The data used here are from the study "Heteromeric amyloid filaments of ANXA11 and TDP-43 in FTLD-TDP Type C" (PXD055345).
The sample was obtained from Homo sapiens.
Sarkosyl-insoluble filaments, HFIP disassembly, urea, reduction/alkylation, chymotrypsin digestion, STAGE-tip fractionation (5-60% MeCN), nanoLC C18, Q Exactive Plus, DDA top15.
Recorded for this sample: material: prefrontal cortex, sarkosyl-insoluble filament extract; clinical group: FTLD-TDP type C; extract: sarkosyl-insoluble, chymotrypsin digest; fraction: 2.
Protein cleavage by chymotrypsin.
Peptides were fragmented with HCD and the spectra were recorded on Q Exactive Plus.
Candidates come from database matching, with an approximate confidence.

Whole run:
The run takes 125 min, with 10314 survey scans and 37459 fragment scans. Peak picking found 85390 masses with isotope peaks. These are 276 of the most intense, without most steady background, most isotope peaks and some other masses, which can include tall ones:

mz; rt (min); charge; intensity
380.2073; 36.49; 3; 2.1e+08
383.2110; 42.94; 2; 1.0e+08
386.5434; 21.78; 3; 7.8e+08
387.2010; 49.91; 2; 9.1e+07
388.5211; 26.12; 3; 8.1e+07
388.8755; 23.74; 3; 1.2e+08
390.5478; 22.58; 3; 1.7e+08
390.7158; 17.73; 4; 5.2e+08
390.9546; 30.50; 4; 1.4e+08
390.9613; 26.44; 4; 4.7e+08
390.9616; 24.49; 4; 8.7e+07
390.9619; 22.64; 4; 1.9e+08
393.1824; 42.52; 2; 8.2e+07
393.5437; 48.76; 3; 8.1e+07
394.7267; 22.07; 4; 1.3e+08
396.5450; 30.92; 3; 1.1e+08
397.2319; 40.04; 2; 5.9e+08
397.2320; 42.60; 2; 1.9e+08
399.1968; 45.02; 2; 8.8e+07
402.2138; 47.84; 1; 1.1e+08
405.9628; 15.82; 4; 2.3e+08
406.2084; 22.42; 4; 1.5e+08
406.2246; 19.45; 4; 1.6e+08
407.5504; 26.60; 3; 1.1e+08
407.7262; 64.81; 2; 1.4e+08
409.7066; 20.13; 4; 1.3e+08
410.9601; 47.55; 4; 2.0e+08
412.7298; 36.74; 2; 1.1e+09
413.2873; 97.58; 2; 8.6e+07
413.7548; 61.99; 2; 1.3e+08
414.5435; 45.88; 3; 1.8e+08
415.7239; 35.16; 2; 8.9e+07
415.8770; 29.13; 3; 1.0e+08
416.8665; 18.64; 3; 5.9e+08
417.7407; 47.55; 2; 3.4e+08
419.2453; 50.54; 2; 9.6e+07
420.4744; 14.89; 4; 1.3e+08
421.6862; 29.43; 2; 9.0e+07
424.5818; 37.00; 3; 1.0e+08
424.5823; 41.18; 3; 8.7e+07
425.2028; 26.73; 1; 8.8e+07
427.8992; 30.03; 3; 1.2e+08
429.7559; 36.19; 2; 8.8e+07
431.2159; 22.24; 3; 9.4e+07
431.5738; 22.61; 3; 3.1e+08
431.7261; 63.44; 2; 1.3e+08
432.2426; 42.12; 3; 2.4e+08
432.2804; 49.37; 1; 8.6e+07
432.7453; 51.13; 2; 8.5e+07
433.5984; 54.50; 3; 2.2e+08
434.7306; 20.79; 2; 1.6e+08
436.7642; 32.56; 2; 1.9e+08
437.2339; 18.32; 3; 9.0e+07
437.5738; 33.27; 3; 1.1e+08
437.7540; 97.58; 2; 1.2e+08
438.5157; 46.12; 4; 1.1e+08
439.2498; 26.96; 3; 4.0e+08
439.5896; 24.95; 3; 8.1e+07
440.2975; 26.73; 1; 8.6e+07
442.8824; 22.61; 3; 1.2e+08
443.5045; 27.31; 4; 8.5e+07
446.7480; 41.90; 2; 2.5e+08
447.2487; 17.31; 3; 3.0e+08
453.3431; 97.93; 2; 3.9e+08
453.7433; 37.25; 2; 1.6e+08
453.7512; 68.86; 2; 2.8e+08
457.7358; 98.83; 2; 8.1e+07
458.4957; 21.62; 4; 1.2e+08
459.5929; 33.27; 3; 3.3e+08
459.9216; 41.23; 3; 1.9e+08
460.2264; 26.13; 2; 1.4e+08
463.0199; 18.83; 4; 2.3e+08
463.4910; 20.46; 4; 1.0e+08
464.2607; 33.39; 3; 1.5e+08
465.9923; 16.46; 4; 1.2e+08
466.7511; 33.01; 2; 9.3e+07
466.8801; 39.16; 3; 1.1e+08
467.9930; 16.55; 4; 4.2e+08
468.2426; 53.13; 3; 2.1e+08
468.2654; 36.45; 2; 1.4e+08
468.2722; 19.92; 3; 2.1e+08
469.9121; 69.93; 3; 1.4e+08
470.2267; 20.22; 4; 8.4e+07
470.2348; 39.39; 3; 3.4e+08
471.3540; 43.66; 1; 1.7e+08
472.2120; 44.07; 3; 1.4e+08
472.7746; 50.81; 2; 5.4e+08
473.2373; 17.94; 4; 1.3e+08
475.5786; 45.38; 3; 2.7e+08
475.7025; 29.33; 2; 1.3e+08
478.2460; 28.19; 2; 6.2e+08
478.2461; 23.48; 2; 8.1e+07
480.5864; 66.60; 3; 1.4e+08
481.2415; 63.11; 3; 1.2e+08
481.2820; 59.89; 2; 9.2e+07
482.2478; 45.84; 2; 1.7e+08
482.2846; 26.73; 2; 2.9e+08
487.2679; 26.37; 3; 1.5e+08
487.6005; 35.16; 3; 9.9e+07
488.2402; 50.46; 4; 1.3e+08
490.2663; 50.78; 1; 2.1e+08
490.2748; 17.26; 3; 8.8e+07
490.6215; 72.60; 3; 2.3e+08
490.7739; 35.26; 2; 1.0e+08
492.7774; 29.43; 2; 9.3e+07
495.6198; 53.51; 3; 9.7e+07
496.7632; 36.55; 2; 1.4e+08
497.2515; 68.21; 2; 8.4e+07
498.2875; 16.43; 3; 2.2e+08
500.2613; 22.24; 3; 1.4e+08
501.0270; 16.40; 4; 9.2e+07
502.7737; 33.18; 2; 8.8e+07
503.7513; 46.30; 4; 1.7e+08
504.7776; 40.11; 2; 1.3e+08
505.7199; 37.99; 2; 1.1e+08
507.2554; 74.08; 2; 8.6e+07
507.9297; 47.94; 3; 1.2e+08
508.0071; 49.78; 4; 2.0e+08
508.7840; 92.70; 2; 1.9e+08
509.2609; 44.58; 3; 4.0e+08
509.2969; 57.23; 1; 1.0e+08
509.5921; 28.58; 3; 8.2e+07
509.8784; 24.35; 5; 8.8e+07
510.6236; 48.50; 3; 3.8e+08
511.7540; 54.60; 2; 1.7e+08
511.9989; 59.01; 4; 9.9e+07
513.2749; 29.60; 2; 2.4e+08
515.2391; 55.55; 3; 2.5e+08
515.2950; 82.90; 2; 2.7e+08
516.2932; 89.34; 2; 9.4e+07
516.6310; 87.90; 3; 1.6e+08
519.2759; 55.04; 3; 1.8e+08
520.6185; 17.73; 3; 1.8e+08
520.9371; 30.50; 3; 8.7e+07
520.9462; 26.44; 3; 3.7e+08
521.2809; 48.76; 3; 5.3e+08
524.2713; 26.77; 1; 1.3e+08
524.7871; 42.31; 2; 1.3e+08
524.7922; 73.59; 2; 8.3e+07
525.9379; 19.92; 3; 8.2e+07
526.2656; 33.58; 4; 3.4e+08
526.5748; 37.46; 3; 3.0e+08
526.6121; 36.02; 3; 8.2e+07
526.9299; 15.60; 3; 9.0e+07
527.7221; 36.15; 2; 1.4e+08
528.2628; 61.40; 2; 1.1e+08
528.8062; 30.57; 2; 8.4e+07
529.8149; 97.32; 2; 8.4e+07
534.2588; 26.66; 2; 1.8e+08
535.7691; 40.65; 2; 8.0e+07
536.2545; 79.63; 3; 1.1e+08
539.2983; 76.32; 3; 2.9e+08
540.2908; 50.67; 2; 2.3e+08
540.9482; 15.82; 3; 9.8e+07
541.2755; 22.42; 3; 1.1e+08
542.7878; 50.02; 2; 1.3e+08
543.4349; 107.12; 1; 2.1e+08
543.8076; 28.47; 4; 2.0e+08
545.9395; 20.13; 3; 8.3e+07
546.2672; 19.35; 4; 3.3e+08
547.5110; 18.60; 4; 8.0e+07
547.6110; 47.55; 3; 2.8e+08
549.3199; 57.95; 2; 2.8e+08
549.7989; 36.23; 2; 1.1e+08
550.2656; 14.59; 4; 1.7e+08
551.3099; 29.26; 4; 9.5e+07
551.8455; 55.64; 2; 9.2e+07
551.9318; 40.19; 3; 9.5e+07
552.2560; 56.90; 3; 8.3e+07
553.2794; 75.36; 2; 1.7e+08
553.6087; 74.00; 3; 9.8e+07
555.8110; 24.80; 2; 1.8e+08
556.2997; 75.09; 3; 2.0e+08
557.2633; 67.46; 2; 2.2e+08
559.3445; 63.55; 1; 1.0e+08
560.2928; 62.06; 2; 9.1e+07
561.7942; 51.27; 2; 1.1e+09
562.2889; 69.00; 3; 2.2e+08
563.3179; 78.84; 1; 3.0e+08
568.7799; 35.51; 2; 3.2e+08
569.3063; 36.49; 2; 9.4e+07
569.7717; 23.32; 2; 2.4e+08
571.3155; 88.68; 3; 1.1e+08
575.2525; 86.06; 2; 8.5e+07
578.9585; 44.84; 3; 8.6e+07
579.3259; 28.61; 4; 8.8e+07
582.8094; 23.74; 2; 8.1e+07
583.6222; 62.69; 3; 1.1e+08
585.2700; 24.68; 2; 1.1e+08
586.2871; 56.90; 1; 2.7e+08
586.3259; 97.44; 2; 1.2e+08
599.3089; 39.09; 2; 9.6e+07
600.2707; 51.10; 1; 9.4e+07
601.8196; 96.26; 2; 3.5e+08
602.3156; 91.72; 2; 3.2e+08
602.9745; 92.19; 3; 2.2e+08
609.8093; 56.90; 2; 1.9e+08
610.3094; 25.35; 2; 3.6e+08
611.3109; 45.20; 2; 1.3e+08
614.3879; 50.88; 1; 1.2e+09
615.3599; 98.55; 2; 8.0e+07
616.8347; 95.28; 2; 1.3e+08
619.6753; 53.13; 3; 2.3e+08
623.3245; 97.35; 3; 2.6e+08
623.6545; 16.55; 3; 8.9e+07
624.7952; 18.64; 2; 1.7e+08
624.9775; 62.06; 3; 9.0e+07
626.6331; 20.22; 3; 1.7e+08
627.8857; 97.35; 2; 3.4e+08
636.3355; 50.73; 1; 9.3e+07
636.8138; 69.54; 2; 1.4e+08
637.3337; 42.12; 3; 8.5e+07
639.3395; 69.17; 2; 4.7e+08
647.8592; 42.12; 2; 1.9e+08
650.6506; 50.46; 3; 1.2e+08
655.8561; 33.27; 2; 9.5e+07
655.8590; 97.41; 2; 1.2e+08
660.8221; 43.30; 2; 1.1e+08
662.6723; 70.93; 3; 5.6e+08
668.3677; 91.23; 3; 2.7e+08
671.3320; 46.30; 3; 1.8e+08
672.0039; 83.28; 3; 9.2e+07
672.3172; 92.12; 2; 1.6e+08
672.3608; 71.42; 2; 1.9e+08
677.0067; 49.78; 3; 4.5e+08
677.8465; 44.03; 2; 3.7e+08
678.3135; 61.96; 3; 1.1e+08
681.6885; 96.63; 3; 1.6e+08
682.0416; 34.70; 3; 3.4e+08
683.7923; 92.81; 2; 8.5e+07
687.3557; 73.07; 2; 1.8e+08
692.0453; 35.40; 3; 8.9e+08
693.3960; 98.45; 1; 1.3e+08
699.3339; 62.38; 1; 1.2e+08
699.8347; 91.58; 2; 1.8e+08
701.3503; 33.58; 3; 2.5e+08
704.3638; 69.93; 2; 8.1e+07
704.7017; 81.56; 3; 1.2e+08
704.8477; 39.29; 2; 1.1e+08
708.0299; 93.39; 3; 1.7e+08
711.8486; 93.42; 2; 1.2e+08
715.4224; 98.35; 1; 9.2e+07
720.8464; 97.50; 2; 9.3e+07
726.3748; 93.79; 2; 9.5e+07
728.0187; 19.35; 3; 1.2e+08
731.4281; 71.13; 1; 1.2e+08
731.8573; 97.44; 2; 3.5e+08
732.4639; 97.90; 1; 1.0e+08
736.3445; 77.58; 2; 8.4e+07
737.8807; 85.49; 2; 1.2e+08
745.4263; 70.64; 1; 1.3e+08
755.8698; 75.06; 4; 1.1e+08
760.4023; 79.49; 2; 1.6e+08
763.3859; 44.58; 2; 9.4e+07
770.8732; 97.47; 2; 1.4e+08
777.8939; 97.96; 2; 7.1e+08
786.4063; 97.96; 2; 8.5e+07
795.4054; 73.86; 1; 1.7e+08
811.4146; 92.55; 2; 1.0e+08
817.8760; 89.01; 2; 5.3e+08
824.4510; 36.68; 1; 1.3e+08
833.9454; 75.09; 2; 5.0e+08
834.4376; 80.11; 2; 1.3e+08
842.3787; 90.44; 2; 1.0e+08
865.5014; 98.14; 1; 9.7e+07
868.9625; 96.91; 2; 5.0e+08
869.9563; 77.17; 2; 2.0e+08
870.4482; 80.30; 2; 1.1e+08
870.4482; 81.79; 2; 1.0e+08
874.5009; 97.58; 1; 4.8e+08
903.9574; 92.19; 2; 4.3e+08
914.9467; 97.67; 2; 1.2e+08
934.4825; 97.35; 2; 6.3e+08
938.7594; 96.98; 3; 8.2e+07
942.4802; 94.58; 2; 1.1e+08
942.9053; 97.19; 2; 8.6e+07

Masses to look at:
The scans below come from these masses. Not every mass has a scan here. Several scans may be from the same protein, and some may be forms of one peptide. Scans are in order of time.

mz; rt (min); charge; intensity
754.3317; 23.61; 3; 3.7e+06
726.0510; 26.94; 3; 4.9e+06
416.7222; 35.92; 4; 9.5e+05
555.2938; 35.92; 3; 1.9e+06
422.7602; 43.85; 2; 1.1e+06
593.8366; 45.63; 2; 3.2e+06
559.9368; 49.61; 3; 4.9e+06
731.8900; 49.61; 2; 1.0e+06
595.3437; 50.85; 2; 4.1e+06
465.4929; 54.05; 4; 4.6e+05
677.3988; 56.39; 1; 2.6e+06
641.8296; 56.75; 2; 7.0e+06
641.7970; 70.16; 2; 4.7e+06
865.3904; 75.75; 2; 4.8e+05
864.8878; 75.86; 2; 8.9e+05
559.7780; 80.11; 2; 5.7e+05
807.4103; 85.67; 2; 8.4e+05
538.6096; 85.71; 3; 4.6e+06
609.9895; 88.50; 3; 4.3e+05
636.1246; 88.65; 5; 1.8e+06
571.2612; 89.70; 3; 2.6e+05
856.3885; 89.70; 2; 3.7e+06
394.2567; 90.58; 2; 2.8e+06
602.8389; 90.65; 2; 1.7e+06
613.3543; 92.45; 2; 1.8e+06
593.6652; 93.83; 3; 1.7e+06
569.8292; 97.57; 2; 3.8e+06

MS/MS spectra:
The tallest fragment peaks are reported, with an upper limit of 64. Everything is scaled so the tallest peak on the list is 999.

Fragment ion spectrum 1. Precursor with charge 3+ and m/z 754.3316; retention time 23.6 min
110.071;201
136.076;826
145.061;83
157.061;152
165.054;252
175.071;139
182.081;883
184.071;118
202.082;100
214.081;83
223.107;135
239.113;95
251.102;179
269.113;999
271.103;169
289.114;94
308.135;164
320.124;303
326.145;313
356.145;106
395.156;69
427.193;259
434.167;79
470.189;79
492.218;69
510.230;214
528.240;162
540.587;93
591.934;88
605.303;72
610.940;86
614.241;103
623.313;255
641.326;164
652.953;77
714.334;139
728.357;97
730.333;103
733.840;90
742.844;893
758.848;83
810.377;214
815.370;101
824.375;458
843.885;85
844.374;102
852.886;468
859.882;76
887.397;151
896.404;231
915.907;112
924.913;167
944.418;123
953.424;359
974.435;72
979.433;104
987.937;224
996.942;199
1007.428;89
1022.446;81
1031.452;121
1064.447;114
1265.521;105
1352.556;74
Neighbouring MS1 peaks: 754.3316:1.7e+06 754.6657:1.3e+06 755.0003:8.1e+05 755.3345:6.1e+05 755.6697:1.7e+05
Proposed peptide: not identified

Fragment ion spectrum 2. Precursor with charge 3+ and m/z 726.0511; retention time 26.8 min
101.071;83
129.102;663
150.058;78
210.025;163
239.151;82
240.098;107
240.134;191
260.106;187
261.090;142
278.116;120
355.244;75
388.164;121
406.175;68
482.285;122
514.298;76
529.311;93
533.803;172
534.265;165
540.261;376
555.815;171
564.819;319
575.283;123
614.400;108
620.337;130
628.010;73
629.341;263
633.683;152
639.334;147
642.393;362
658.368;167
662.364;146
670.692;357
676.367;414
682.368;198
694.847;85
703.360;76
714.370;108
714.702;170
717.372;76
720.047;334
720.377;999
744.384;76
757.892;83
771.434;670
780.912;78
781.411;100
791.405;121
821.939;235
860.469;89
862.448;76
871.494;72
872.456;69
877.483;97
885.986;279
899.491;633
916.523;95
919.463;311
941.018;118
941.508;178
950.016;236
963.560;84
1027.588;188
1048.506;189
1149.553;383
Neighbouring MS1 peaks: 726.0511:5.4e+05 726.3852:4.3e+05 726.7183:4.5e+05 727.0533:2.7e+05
Proposed peptide: not identified

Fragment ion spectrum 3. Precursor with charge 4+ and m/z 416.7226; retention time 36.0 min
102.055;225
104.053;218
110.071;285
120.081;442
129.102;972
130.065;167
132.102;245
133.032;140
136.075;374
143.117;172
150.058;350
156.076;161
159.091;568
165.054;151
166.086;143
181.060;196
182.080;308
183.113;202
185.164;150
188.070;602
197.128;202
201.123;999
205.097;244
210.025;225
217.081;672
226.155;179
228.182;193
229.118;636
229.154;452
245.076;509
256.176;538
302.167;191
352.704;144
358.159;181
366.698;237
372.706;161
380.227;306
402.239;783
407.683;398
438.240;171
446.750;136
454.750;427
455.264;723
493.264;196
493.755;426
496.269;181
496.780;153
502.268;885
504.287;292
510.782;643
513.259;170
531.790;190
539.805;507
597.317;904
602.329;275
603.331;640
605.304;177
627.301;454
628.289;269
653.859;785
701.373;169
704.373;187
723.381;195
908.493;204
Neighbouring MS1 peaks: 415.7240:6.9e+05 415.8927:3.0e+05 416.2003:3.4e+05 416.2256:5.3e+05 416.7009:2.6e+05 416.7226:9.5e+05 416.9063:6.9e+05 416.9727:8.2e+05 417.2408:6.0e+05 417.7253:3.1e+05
Proposed peptide: IDEIDAVGKKRSTTM
Confidence: 0.99
Protein: Mitochondrial inner membrane m-AAA protease component paraplegin (SPG7, Q9UQ90)
Fragment matches: 150.058 (y1 +M); 723.381 (y6); 908.493 (y8 +GK); 454.750 (y8^2+); 504.287 (y9^2+ +V); 539.805 (y10^2+ +A); 597.317 (y11^2+ +D); 653.859 (y12^2+ +I); 229.118 (b2 +ID); 358.159 (b3 +E); 438.240 (b12^3+); 201.123 (a2); 102.055 (immonium E); 104.053 (immonium M)

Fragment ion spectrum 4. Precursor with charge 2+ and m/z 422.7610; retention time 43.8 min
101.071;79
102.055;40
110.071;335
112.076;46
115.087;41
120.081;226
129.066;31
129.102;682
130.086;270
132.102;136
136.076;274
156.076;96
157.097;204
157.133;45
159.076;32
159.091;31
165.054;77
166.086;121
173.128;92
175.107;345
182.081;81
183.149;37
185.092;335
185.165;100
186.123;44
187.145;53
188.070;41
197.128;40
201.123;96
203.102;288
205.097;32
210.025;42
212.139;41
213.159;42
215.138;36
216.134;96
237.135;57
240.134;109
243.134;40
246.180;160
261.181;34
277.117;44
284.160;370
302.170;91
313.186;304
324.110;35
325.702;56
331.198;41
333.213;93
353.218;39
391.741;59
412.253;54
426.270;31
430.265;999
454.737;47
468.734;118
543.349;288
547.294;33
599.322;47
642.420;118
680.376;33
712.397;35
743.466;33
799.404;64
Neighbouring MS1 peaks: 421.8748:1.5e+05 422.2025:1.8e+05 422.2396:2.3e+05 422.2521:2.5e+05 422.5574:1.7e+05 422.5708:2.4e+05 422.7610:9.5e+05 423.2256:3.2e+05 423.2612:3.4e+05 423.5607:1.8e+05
Proposed peptide: TTVIPSKV
Confidence: 0.99
Protein: Vexin (VXN, Q8TAG6)
Fragment matches: 246.180 (y2 +KV); 333.213 (y3 +S); 430.265 (y4 +P); 543.349 (y5 +I); 642.420 (y6 +V); 743.466 (y7 +T); 203.102 (b2 +TT); 302.170 (b3 +V); 412.253 (y4-H2O); 185.092 (b2-H2O); 284.160 (b3-H2O); 175.107 (a2); 313.186 (PSK internal); 426.270 (IPSK internal)

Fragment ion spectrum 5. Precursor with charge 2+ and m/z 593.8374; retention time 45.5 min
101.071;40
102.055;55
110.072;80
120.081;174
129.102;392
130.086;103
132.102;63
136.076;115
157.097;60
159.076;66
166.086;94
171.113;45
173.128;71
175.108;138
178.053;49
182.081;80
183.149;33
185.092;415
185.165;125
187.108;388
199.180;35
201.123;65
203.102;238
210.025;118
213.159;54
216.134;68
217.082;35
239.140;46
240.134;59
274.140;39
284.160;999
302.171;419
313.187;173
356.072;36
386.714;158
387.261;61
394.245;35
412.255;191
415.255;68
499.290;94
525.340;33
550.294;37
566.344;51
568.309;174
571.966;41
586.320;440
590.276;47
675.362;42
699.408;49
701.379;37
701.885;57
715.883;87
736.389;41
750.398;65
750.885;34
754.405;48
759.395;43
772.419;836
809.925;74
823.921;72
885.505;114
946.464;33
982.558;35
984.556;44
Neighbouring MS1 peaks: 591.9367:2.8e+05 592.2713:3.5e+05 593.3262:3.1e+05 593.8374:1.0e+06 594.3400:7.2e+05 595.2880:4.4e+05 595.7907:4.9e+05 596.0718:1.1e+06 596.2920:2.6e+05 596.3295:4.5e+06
Compared with scan 4, this peptide measures about 342.15 Da heavier. Recurring here: scan 4's b2 and b3. Shifted by that mass: that scan's y3 to 675.362 (y7 here), y4 to 772.419 (y8 here), y5 to 885.505 (y9 here).
Proposed peptide: TTVIPSKVSSPA
Confidence: 0.99
Protein: Vexin (VXN, Q8TAG6)
Fragment matches: 187.108 (y2 +PA); 274.140 (y3 +S); 675.362 (y7); 772.419 (y8 +P); 386.714 (y8^2+); 885.505 (y9 +I); 203.102 (b2 +TT); 302.171 (b3 +V); 415.255 (b4 +I); 754.405 (y8-H2O); 185.092 (b2-H2O); 284.160 (b3-H2O); 982.558 (b10-H2O); 175.108 (a2); 387.261 (a4); 173.128 (TV-CO internal); 185.165 (VI-CO internal); 201.123 (TV internal); 213.159 (VI internal); 216.134 (SK internal); 313.187 (PSK internal); 412.255 (PSKV internal); 499.290 (PSKVS internal); 586.320 (PSKVSS internal)

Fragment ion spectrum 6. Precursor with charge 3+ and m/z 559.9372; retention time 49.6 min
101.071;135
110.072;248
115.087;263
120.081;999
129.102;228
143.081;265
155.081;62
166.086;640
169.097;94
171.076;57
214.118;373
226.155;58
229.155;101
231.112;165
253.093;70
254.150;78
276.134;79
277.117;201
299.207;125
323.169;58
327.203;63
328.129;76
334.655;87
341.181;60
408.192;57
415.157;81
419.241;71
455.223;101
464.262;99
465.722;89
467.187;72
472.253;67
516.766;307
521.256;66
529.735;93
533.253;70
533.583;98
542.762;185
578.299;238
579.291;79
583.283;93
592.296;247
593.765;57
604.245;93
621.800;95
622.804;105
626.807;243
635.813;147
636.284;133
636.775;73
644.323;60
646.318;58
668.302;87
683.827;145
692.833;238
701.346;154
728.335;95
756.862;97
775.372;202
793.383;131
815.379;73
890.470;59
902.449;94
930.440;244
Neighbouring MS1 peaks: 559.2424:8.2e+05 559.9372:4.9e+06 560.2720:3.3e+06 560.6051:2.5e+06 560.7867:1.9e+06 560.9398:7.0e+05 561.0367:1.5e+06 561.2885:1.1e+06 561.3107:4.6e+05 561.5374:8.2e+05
Proposed peptide: AAAIHDVDHPGVSNQF
Confidence: 0.99
Protein: 3',5'-cyclic-AMP phosphodiesterase 4A (PDE4A, P27815) (or a close relative)
Fragment matches: 166.086 (y1 +F); 143.081 (b2 +AA); 214.118 (b3 +A); 327.203 (b4 +I); 464.262 (b5 +H); 579.291 (b6 +D); 793.383 (b8 +VD); 930.440 (b9 +H); 465.722 (b9^2+); 542.762 (b11^2+ +PG); 592.296 (b12^2+ +V); 635.813 (b13^2+ +S); 692.833 (b14^2+ +N); 756.862 (b15^2+ +Q); 276.134 (y2-H2O); 277.117 (y2-NH3); 775.372 (b8-H2O); 626.807 (b13-H2O^2+); 683.827 (b14-H2O^2+); 115.087 (a2); 299.207 (a4); 902.449 (a9); 155.081 (PG internal); 253.093 (HD internal); 254.150 (PGV internal); 341.181 (PGVS internal); 455.223 (PGVSN internal); 467.187 (HDVD internal); 583.283 (PGVSNQ internal); 101.071 (immonium Q); 110.072 (immonium H); 120.081 (immonium F)

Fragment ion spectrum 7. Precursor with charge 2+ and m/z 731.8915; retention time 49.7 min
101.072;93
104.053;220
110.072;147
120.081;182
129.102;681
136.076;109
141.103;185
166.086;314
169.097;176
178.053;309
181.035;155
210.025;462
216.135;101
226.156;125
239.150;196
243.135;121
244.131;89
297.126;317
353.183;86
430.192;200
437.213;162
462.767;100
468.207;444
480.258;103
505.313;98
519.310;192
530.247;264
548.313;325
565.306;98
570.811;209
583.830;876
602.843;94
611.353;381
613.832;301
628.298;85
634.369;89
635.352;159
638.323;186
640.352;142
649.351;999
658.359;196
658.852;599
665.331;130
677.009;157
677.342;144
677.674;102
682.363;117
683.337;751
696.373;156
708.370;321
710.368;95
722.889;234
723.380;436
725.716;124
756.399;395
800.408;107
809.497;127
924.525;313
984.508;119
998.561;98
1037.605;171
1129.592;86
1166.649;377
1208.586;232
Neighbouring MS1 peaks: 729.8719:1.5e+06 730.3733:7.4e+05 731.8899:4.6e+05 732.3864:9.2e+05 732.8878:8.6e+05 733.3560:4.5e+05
Proposed peptide: APKVREKDIEMF
Confidence: 0.99
Protein: Striatin-interacting protein 1 (STRIP1, Q5VSL9)
Fragment matches: 166.086 (y1 +F); 297.126 (y2 +M); 696.373 (y11^2+); 169.097 (b2 +AP); 809.497 (b7); 924.525 (b8 +D); 462.767 (b8^2+); 1037.605 (b9 +I); 519.310 (b9^2+); 1166.649 (b10 +E); 583.830 (b10^2+); 649.351 (b11^2+ +M); 640.352 (b11-H2O^2+); 141.103 (a2); 722.889 (prec-H2O^2+); 723.380 (prec-NH3^2+); 104.053 (immonium M); 120.081 (immonium F)

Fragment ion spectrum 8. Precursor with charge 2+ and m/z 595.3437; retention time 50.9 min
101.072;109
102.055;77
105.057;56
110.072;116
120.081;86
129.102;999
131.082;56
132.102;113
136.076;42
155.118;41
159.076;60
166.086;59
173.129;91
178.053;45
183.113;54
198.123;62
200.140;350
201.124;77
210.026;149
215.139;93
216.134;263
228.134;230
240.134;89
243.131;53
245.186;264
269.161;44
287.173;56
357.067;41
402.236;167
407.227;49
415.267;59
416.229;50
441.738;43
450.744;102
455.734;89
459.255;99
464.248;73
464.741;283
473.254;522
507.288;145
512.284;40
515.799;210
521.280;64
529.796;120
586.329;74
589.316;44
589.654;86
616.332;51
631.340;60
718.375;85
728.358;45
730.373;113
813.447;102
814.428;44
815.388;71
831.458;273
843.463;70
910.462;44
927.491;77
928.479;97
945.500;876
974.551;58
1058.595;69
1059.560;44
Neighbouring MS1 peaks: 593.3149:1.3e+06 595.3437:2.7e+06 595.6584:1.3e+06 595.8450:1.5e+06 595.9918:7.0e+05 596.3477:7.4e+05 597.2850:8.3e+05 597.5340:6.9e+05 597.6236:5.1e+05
Proposed peptide: SKAKTDSINIL
Confidence: 0.99
Protein: Striatin-interacting protein 1 (STRIP1, Q5VSL9) (or a close relative)
Fragment matches: 132.102 (y1 +L); 245.186 (y2 +I); 974.551 (y9); 216.134 (b2 +SK); 287.173 (b3 +A); 415.267 (b4 +K); 631.340 (b6 +TD); 718.375 (b7 +S); 831.458 (b8 +I); 416.229 (b8^2+); 945.500 (b9 +N); 473.254 (b9^2+); 529.796 (b10^2+ +I); 198.123 (b2-H2O); 269.161 (b3-H2O); 813.447 (b8-H2O); 814.428 (b8-NH3); 407.227 (b8-H2O^2+); 927.491 (b9-H2O); 928.479 (b9-NH3); 464.248 (b9-H2O^2+); 464.741 (b9-NH3^2+); 521.280 (b10-NH3^2+); 173.129 (SI-CO internal); 183.113 (SI-H2O internal); 200.140 (KA internal); 201.124 (SI internal); 228.134 (IN internal)

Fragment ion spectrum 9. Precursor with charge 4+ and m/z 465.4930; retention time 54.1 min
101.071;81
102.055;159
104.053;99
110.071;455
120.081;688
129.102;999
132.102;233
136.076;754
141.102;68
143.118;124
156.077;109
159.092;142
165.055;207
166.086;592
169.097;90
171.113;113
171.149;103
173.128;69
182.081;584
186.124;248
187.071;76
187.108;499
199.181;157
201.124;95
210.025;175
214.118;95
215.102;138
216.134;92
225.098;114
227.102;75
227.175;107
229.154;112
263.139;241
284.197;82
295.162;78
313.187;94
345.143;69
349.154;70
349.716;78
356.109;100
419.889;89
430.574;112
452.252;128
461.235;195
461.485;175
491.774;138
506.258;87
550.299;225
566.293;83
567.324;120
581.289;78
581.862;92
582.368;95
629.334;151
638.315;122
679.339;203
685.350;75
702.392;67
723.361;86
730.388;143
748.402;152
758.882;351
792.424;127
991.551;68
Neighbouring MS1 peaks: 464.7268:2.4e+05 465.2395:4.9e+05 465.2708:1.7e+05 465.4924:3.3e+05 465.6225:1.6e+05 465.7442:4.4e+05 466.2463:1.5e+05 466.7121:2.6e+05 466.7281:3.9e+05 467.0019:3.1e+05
Proposed peptide: KDVAGMHEAKLEVREF
Confidence: 0.99
Protein: Mitochondrial inner membrane m-AAA protease component paraplegin (SPG7, Q9UQ90)
Fragment matches: 166.086 (y1 +F); 550.299 (y4 +VRE); 679.339 (y5 +E); 792.424 (y6 +L); 991.551 (y8 +AK); 629.334 (y10^2+ +HE); 419.889 (y10^3+); 723.361 (y12^2+ +GM); 758.882 (y13^2+ +A); 506.258 (y13^3+); 452.252 (y7-NH3^2+); 227.102 (b2-NH3); 216.134 (a2); 461.235 (prec-NH3^4+); 102.055 (immonium E); 104.053 (immonium M); 110.071 (immonium H); 120.081 (immonium F); 461.485 (prec-NH3^4+ isotope)

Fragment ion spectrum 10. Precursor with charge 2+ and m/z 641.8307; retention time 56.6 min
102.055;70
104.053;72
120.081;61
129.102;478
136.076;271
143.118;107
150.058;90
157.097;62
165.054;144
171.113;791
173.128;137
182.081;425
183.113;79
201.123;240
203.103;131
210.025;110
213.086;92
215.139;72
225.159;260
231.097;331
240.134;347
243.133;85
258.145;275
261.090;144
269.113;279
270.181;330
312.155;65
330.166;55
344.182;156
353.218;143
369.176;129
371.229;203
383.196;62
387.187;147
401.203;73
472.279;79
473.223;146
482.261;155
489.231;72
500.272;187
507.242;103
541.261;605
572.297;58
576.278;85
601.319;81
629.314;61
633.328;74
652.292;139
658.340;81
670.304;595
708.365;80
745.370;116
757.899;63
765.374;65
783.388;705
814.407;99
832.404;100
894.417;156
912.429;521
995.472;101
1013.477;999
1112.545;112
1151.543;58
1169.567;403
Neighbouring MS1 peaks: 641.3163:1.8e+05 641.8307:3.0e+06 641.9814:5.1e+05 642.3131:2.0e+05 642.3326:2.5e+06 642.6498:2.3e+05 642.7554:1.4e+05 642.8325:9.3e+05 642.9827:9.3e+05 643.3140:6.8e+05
Proposed peptide: IGVTEIEKGSSY
Confidence: 0.99
Protein: 1-acyl-sn-glycerol-3-phosphate acyltransferase gamma (AGPAT3, Q9NRZ7)
Fragment matches: 182.081 (y1 +Y); 269.113 (y2 +S); 541.261 (y5 +KGS); 670.304 (y6 +E); 783.388 (y7 +I); 912.429 (y8 +E); 1013.477 (y9 +T); 507.242 (y9^2+); 1112.545 (y10 +V); 1169.567 (y11 +G); 171.113 (b2 +IG); 270.181 (b3 +V); 371.229 (b4 +T); 500.272 (b5 +E); 652.292 (y6-H2O); 765.374 (y7-H2O); 383.196 (y7-H2O^2+); 894.417 (y8-H2O); 995.472 (y9-H2O); 576.278 (y11-H2O^2+); 353.218 (b4-H2O); 482.261 (b5-H2O); 143.118 (a2); 472.279 (a5); 129.102 (GV-CO internal); 157.097 (GV internal); 173.128 (VT-CO internal); 183.113 (VT-H2O internal); 201.123 (VT internal); 203.103 (TE-CO internal); 213.086 (TE-H2O internal); 215.139 (EI-CO internal); 231.097 (TE internal); 240.134 (EK-H2O internal); 243.133 (EI internal); 258.145 (EK internal); 312.155 (VTE-H2O internal); 330.166 (VTE internal); 344.182 (TEI internal); 387.187 (GVTE internal); 473.223 (TEIE internal); 102.055 (immonium E); 136.076 (immonium Y)

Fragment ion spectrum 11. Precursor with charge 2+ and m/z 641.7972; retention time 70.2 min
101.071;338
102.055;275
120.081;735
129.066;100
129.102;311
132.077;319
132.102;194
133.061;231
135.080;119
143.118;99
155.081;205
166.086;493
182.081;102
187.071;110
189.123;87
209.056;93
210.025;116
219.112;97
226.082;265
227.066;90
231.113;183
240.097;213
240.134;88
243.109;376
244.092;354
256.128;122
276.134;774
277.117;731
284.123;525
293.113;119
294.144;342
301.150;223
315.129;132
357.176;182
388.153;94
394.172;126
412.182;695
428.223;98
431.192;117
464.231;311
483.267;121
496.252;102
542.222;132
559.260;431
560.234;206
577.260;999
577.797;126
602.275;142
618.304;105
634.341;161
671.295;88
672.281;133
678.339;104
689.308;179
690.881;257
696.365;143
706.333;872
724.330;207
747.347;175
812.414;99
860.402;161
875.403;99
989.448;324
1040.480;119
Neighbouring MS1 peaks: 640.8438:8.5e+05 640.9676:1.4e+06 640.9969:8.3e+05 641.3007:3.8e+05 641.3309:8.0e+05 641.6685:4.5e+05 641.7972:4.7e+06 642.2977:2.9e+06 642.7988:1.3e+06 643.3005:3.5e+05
Proposed peptide: NQKGMFPGEQF
Confidence: 0.99
Protein: 1-acyl-sn-glycerol-3-phosphate acyltransferase gamma (AGPAT3, Q9NRZ7)
Fragment matches: 166.086 (y1 +F); 294.144 (y2 +Q); 577.260 (y5 +PGE); 724.330 (y6 +F); 1040.480 (y9 +KGM); 243.109 (b2 +NQ); 428.223 (b4 +KG); 559.260 (b5 +M); 706.333 (b6 +F); 860.402 (b8 +PG); 989.448 (b9 +E); 276.134 (y2-H2O); 277.117 (y2-NH3); 560.234 (y5-NH3); 226.082 (b2-NH3); 689.308 (b6-NH3); 678.339 (a6); 155.081 (PG internal); 187.071 (GE internal); 284.123 (PGE internal); 315.129 (GEQ internal); 412.182 (PGEQ internal); 431.192 (FPGE internal); 464.231 (KGMF internal); 101.071 (immonium Q); 102.055 (immonium E); 120.081 (immonium F)

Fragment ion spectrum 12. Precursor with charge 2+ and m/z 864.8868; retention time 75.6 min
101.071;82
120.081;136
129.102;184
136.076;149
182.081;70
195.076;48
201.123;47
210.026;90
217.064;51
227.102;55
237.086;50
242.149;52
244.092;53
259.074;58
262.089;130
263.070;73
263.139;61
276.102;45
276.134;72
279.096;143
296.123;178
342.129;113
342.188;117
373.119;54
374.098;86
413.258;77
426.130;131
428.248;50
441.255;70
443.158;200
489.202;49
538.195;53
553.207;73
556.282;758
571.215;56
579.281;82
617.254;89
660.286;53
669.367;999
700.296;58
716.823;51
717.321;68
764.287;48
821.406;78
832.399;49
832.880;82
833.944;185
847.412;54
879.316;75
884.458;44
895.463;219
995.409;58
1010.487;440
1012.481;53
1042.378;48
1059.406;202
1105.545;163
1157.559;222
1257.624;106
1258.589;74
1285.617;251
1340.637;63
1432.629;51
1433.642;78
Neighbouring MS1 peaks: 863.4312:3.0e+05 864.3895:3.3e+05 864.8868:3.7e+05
Proposed peptide: GQRVDLPEDFQM[+15.9949]NY at M+1
Confidence: 0.99
Protein: Striatin-interacting protein 1 (STRIP1, Q5VSL9)
Fragment matches: 182.081 (y1 +Y); 296.123 (y2 +N); 443.158 (y3 +M[+15.9949]); 571.215 (y4 +Q); 1059.406 (y8); 342.188 (b3 +GQR); 441.255 (b4 +V); 556.282 (b5 +D); 669.367 (b6 +L); 895.463 (b8 +PE); 1010.487 (b9 +D); 1157.559 (b10 +F); 579.281 (b10^2+); 1285.617 (b11 +Q); 716.823 (b12^2+ +M[+15.9949]); 279.096 (y2-NH3); 426.130 (y3-NH3); 553.207 (y4-H2O); 995.409 (y8-CH4SO); 1042.378 (y8-NH3); 413.258 (a4); 1257.624 (a11); 227.102 (PE internal); 276.102 (QM[+15.9949] internal); 276.134 (FQ internal); 342.129 (PED internal); 538.195 (DFQM[+15.9949] internal); 617.254 (PEDFQ internal); 764.287 (PEDFQM[+15.9949] internal); 101.071 (immonium Q); 120.081 (immonium F); 136.076 (immonium Y); 717.321 (b12^2+ isotope)

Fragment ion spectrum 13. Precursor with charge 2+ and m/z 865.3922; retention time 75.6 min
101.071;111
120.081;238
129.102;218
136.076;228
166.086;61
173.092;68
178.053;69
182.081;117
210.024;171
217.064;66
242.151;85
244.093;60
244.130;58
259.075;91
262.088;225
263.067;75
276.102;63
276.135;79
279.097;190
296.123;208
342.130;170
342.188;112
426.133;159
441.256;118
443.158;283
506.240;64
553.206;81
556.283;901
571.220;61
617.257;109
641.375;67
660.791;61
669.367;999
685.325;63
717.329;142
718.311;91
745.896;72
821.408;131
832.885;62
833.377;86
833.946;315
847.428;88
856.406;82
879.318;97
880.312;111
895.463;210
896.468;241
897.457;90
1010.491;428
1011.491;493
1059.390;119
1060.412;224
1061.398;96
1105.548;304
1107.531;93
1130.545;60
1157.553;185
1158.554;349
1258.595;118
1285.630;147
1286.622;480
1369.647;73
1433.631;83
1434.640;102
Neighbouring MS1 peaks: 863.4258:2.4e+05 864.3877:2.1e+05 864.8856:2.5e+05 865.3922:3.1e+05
Proposed peptide: GQRVDLPEDFQM[+15.9949]NY at M+2
Confidence: 0.99
Protein: Striatin-interacting protein 1 (STRIP1, Q5VSL9)
Fragment matches: 182.081 (y1 +Y); 296.123 (y2 +N); 443.158 (y3 +M[+15.9949]); 571.220 (y4 +Q); 342.188 (b3 +GQR); 441.256 (b4 +V); 556.283 (b5 +D); 669.367 (b6 +L); 895.463 (b8 +PE); 1010.491 (b9 +D); 1157.553 (b10 +F); 1285.630 (b11 +Q); 279.097 (y2-NH3); 426.133 (y3-NH3); 553.206 (y4-H2O); 641.375 (a6); 276.102 (QM[+15.9949] internal); 276.135 (FQ internal); 342.130 (PED internal); 617.257 (PEDFQ internal); 101.071 (immonium Q); 120.081 (immonium F); 136.076 (immonium Y); 896.468 (b8 isotope); 1011.491 (b9 isotope); 1158.554 (b10 isotope); 1286.622 (b11 isotope)

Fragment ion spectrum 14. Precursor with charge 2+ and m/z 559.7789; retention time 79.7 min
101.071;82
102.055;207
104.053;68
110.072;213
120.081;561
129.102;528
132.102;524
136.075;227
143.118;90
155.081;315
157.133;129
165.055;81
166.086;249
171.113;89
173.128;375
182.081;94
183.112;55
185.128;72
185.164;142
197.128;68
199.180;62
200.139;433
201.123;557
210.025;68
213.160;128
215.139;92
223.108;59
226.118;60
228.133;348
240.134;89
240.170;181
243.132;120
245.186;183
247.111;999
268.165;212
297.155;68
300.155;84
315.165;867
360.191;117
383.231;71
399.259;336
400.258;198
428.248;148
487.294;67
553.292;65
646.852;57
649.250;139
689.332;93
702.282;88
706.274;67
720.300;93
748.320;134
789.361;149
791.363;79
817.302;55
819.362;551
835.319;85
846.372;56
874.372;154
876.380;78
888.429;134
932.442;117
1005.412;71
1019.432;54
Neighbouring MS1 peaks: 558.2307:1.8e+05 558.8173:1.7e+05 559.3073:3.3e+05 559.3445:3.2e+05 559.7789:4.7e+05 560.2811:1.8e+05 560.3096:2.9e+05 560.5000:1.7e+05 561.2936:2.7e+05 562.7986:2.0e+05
Proposed peptide: TGSASC[+57.0215]GVPGIL
Confidence: 0.75
Other candidates: another sequence or form (0.25)
Protein: Vexin (VXN, Q8TAG6), if the peptide is right
Fragment matches: 132.102 (y1 +L); 245.186 (y2 +I); 399.259 (y4 +PG); 720.300 (b8); 874.372 (b10 +PG); 702.282 (b8-H2O); 846.372 (a10)

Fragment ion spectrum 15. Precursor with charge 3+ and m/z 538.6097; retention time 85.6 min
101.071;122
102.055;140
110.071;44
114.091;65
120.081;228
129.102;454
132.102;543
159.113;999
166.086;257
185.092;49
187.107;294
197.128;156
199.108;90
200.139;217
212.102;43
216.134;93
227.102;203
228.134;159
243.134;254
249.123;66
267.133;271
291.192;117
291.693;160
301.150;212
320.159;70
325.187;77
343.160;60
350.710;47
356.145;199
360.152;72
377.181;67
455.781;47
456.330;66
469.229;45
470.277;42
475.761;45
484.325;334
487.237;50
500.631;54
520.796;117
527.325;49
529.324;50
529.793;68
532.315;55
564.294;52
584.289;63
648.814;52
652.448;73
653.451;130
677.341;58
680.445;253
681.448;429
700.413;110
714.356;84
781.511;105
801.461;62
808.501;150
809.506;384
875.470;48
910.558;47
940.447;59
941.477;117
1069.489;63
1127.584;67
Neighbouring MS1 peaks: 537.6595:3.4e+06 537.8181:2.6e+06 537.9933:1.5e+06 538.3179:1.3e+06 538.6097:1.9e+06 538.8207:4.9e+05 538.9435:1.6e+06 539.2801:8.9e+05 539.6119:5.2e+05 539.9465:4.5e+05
Proposed peptide: SVNLDVKHFSPEEL
Confidence: 0.90
Protein: Alpha-crystallin B chain (CRYAB, P02511)
Fragment matches: 132.102 (y1 +L); 487.237 (y4 +PEE); 714.356 (y12^2+); 187.107 (b2 +SV); 301.150 (b3 +N); 1127.584 (b10); 564.294 (b10^2+); 677.341 (b12^2+ +PE); 114.091 (y1-H2O); 243.134 (y2-H2O); 469.229 (y4-H2O); 875.470 (b8-H2O); 159.113 (a2); 343.160 (NLD internal); 356.145 (PEE internal); 102.055 (immonium E); 110.071 (immonium H); 120.081 (immonium F)

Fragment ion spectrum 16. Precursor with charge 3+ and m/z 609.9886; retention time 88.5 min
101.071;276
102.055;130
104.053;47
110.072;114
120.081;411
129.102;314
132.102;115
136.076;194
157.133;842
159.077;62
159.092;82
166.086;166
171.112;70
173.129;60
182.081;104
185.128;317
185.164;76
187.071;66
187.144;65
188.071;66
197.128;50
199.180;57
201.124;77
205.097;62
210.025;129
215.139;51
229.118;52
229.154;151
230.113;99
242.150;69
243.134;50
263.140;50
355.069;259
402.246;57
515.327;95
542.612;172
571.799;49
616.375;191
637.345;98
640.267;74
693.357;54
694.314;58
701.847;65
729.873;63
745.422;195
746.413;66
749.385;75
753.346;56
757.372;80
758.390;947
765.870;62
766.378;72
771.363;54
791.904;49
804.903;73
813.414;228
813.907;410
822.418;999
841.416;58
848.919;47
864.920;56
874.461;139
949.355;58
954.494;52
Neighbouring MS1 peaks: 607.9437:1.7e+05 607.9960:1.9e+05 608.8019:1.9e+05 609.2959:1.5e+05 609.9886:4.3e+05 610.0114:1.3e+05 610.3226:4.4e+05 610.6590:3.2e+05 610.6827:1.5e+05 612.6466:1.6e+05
Proposed peptide: no confident match

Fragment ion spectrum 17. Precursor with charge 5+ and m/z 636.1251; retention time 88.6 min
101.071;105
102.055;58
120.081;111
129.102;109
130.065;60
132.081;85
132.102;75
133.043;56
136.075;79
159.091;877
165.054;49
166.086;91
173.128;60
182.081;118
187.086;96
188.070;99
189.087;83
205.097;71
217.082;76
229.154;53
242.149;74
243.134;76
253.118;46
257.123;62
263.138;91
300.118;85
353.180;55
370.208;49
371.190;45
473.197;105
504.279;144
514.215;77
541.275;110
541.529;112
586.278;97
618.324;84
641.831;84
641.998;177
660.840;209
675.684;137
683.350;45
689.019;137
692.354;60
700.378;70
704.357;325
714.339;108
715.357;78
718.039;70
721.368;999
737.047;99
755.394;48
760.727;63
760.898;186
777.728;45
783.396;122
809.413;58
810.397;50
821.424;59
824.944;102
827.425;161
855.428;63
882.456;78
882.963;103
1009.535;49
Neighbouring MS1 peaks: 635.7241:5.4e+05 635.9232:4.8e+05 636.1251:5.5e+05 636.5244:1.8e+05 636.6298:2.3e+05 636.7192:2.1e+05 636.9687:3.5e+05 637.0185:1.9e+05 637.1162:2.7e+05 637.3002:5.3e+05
Proposed peptide: no peptide assigned

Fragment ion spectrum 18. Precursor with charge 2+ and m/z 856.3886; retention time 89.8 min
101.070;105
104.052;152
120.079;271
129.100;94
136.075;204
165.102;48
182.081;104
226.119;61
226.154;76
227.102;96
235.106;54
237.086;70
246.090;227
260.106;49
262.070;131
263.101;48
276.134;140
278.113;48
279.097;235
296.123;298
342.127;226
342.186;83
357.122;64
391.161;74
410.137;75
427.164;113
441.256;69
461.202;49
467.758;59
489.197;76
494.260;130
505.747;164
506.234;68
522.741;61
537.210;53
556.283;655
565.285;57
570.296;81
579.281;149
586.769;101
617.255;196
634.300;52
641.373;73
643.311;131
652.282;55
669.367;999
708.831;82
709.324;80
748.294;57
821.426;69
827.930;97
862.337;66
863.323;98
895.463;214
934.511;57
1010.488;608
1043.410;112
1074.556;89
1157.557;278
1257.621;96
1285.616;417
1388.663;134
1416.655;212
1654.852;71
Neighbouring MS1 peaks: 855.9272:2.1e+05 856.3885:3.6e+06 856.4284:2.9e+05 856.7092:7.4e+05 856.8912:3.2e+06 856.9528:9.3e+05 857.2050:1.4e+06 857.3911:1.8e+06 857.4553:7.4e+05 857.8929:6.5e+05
Proposed peptide: GQRVDLPEDFQMNY
Confidence: 0.99
Protein: Striatin-interacting protein 1 (STRIP1, Q5VSL9)
Fragment matches: 182.081 (y1 +Y); 296.123 (y2 +N); 427.164 (y3 +M); 1043.410 (y8); 342.186 (b3 +GQR); 441.256 (b4 +V); 556.283 (b5 +D); 669.367 (b6 +L); 895.463 (b8 +PE); 1010.488 (b9 +D); 505.747 (b9^2+); 1157.557 (b10 +F); 579.281 (b10^2+); 1285.616 (b11 +Q); 643.311 (b11^2+); 1416.655 (b12 +M); 708.831 (b12^2+); 278.113 (y2-H2O); 279.097 (y2-NH3); 410.137 (y3-NH3); 537.210 (y4-H2O); 634.300 (b11-H2O^2+); 641.373 (a6); 1257.621 (a11); 1388.663 (a12); 227.102 (PE internal); 235.106 (DF-CO internal); 246.090 (MN internal); 260.106 (QM internal); 263.101 (DF internal); 276.134 (FQ internal); 342.127 (PED internal); 391.161 (DFQ internal); 489.197 (PEDF internal); 617.255 (PEDFQ internal); 748.294 (PEDFQM internal); 101.070 (immonium Q); 104.052 (immonium M); 120.079 (immonium F); 136.075 (immonium Y)

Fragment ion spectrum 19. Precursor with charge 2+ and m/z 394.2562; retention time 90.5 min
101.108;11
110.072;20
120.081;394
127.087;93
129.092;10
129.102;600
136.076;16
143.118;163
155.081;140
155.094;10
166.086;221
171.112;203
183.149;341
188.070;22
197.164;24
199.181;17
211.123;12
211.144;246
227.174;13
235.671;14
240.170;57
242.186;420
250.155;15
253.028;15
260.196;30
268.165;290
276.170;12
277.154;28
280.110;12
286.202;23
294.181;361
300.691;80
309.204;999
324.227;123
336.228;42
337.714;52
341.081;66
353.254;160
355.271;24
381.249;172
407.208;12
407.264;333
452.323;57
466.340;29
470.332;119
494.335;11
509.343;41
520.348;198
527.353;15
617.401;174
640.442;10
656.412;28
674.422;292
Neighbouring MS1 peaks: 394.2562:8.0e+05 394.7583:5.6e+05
Proposed peptide: LGPILKF
Confidence: 0.99
Protein: Short-chain specific acyl-CoA dehydrogenase, mitochondrial (ACADS, P16219)
Fragment matches: 166.086 (y1 +F); 294.181 (y2 +K); 407.264 (y3 +L); 520.348 (y4 +I); 617.401 (y5 +P); 309.204 (y5^2+); 674.422 (y6 +G); 337.714 (y6^2+); 171.112 (b2 +LG); 268.165 (b3 +P); 381.249 (b4 +I); 494.335 (b5 +L); 276.170 (y2-H2O); 277.154 (y2-NH3); 300.691 (y5-NH3^2+); 250.155 (b3-H2O); 143.118 (a2); 240.170 (a3); 353.254 (a4); 466.340 (a5); 127.087 (GP-CO internal); 155.081 (GP internal); 183.149 (PI-CO internal); 199.181 (IL-CO internal); 211.144 (PI internal); 227.174 (IL internal); 242.186 (LK internal); 324.227 (PIL internal); 355.271 (ILK internal); 452.323 (PILK internal); 101.108 (immonium K); 120.081 (immonium F)

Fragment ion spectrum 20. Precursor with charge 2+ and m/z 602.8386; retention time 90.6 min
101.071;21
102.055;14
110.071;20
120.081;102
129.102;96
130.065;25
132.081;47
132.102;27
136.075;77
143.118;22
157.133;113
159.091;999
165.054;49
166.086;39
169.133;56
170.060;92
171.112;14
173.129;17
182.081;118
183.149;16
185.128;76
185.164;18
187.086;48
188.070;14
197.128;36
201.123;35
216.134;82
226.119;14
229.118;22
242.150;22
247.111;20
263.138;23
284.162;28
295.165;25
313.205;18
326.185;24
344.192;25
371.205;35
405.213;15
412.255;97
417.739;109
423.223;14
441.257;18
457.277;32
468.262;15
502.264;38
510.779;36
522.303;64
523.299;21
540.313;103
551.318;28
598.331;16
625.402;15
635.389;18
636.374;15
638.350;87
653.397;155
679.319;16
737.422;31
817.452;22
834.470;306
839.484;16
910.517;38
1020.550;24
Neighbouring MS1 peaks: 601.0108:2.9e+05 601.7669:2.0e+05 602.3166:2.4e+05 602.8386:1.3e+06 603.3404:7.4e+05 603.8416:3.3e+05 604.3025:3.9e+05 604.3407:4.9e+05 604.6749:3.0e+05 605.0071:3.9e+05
Proposed peptide: ALWPVSKQLY
Confidence: 0.99
Protein: 1-acyl-sn-glycerol-3-phosphate acyltransferase gamma (AGPAT3, Q9NRZ7)
Fragment matches: 182.081 (y1 +Y); 295.165 (y2 +L); 423.223 (y3 +Q); 551.318 (y4 +K); 638.350 (y5 +S); 737.422 (y6 +V); 834.470 (y7 +P); 417.739 (y7^2+); 1020.550 (y8 +W); 510.779 (y8^2+); 185.128 (b2 +AL); 371.205 (b3 +W); 468.262 (b4 +P); 910.517 (b8); 405.213 (y3-H2O); 817.452 (y7-NH3); 502.264 (y8-NH3^2+); 157.133 (a2); 169.133 (PV-CO internal); 197.128 (PV internal); 216.134 (SK internal); 242.150 (QL internal); 284.162 (PVS internal); 344.192 (SKQ internal); 412.255 (PVSK internal); 457.277 (SKQL internal); 540.313 (PVSKQ internal); 653.397 (PVSKQL internal); 101.071 (immonium Q); 136.075 (immonium Y); 159.091 (immonium W)

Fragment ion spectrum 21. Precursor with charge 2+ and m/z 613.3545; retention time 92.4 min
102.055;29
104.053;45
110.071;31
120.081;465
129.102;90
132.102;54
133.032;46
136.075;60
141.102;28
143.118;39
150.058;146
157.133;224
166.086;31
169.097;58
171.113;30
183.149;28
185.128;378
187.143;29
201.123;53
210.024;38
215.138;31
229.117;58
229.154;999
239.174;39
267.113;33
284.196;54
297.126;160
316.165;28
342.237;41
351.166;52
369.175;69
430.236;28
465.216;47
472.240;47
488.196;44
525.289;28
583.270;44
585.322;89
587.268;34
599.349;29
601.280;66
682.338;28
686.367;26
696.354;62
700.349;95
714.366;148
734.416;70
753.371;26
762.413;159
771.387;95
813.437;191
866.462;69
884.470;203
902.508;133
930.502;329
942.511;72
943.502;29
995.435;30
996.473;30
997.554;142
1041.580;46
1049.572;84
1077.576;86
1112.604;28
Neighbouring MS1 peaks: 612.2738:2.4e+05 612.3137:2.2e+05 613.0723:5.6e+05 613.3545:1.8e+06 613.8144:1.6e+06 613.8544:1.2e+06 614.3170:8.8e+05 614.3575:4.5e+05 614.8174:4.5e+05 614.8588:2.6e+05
Proposed peptide: IAVEDDKILPL
Confidence: 0.99
Protein: Transmembrane protein 150C (TMEM150C, B9EJG8)
Fragment matches: 132.102 (y1 +L); 229.154 (y2 +P); 342.237 (y3 +L); 942.511 (y8); 1041.580 (y9 +V); 185.128 (b2 +IA); 284.196 (b3 +V); 771.387 (b7); 884.470 (b8 +I); 997.554 (b9 +L); 753.371 (b7-H2O); 866.462 (b8-H2O); 1077.576 (b10-NH3); 157.133 (a2); 143.118 (AV-CO internal); 171.113 (AV internal); 201.123 (VE-CO internal); 229.117 (VE internal); 472.240 (DDKI internal); 488.196 (EDDK internal); 102.055 (immonium E)

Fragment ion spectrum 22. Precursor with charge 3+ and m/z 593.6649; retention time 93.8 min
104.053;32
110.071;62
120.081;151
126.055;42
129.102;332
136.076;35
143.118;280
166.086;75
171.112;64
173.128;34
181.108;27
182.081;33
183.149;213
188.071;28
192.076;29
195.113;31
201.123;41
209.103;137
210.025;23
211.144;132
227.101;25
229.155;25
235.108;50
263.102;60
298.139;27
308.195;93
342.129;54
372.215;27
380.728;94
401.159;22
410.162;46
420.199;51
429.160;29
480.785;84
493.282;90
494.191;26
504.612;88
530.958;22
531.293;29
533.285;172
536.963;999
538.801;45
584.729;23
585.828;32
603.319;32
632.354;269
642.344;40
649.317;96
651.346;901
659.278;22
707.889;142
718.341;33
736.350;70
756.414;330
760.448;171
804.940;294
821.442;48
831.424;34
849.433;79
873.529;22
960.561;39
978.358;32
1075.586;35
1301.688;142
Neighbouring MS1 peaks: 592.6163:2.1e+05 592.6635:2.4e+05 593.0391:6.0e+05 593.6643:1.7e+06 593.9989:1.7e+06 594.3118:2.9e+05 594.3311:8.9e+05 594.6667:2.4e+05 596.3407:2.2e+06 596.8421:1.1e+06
Proposed peptide: GLPPLPEDSIKVIRNM
Confidence: 0.99
Protein: Striatin-interacting protein 1 (STRIP1, Q5VSL9)
Fragment matches: 420.199 (y3 +RNM); 533.285 (y4 +I); 632.354 (y5 +V); 760.448 (y6 +K); 380.728 (y6^2+); 873.529 (y7 +I); 960.561 (y8 +S); 480.785 (y8^2+); 1075.586 (y9 +D); 1301.688 (y11 +PE); 651.346 (y11^2+); 707.889 (y12^2+ +L); 756.414 (y13^2+ +P); 504.612 (y13^3+); 804.940 (y14^2+ +P); 536.963 (y14^3+); 171.112 (b2 +GL); 372.215 (y6-NH3^2+); 642.344 (y11-H2O^2+); 143.118 (a2); 173.128 (SI-CO internal); 183.149 (LP-CO internal); 195.113 (PP internal); 201.123 (SI internal); 211.144 (LP internal); 227.101 (PE internal); 308.195 (LPP internal); 342.129 (PED internal); 429.160 (PEDS internal); 649.317 (PPLPED internal); 104.053 (immonium M)

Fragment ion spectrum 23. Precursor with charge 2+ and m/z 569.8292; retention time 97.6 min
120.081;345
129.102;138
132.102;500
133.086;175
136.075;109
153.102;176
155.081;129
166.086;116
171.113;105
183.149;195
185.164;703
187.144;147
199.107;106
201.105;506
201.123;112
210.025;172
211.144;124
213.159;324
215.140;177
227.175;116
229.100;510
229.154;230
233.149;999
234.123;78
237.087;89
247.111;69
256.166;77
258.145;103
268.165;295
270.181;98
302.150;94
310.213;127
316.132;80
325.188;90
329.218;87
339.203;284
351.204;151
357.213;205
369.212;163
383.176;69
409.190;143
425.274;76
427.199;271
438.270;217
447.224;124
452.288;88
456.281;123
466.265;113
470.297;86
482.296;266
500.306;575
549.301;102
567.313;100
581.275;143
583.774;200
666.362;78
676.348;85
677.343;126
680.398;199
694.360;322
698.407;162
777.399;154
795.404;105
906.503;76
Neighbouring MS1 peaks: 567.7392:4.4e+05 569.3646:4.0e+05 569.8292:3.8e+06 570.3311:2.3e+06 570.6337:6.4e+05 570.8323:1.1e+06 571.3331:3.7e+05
Proposed peptide: LVPMPTPGLTL
Confidence: 0.98
Protein: Short-chain specific acyl-CoA dehydrogenase, mitochondrial (ACADS, P16219)
Fragment matches: 132.102 (y1 +L); 233.149 (y2 +T); 500.306 (y5 +PGL); 698.407 (y7 +PT); 213.159 (b2 +LV); 310.213 (b3 +P); 906.503 (b9); 215.140 (y2-H2O); 482.296 (y5-H2O); 680.398 (y7-H2O); 185.164 (a2); 268.165 (PGL internal); 369.212 (TPGL internal); 427.199 (PMPT internal); 466.265 (PTPGL internal); 567.313 (PTPGLT internal); 581.275 (PMPTPG internal)

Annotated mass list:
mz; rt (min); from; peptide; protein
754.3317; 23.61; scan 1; unlabelled; -
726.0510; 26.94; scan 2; unlabelled; -
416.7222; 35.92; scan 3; IDEIDAVGKKRSTTM; SPG7
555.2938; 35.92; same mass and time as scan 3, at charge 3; IDEIDAVGKKRSTTM; SPG7
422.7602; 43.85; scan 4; TTVIPSKV; VXN
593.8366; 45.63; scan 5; TTVIPSKVSSPA; VXN
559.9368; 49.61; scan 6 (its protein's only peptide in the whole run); AAAIHDVDHPGVSNQF; PDE4A (or a close relative) (rests on one peptide)
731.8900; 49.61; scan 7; APKVREKDIEMF; STRIP1
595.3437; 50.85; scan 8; SKAKTDSINIL; STRIP1 (or a close relative)
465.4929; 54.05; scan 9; KDVAGMHEAKLEVREF; SPG7
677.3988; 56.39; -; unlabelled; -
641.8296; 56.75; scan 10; IGVTEIEKGSSY; AGPAT3
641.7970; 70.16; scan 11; NQKGMFPGEQF; AGPAT3
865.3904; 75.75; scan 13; GQRVDLPEDFQM[+15.9949]NY at M+2; STRIP1
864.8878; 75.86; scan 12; GQRVDLPEDFQM[+15.9949]NY at M+1; STRIP1
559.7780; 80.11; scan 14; TGSASC[+57.0215]GVPGIL (uncertain); VXN, if the peptide is right
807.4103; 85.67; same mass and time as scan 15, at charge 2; SVNLDVKHFSPEEL; CRYAB
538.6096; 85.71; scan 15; SVNLDVKHFSPEEL; CRYAB
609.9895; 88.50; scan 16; unlabelled; -
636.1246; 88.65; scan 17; unlabelled; -
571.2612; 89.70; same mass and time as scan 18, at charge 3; GQRVDLPEDFQMNY; STRIP1
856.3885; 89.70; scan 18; GQRVDLPEDFQMNY; STRIP1
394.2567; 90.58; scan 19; LGPILKF; ACADS
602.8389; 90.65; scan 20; ALWPVSKQLY; AGPAT3
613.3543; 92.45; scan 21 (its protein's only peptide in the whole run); IAVEDDKILPL; TMEM150C (rests on one peptide)
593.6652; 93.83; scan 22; GLPPLPEDSIKVIRNM; STRIP1
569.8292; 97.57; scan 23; LVPMPTPGLTL; ACADS

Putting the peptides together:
- Scans 3 and 9: 2 peptides of Mitochondrial inner membrane m-AAA protease component paraplegin (SPG7, Q9UQ90). These scans cover residues 309-324 and 407-421 of its 795 residues.
- Scans 4 and 5: 2 peptides of Vexin (VXN, Q8TAG6). These scans cover residues 17-28 of its 207 residues. Scan 14 may belong here too.
- Scans 7, 8, 12, 13, 18 and 22: 4 peptides of Striatin-interacting protein 1 (STRIP1, Q5VSL9). These scans cover residues 316-331, 425-436, 535-545 and 804-817 of its 837 residues. 1 of the peptides could also come from a close relative.
- Scans 10, 11 and 20: 3 peptides of 1-acyl-sn-glycerol-3-phosphate acyltransferase gamma (AGPAT3, Q9NRZ7). These scans cover residues 37-46, 289-299 and 356-367 of its 376 residues.
- Scans 19 and 23: 2 peptides of Short-chain specific acyl-CoA dehydrogenase, mitochondrial (ACADS, P16219). These scans cover residues 124-130 and 214-224 of its 412 residues.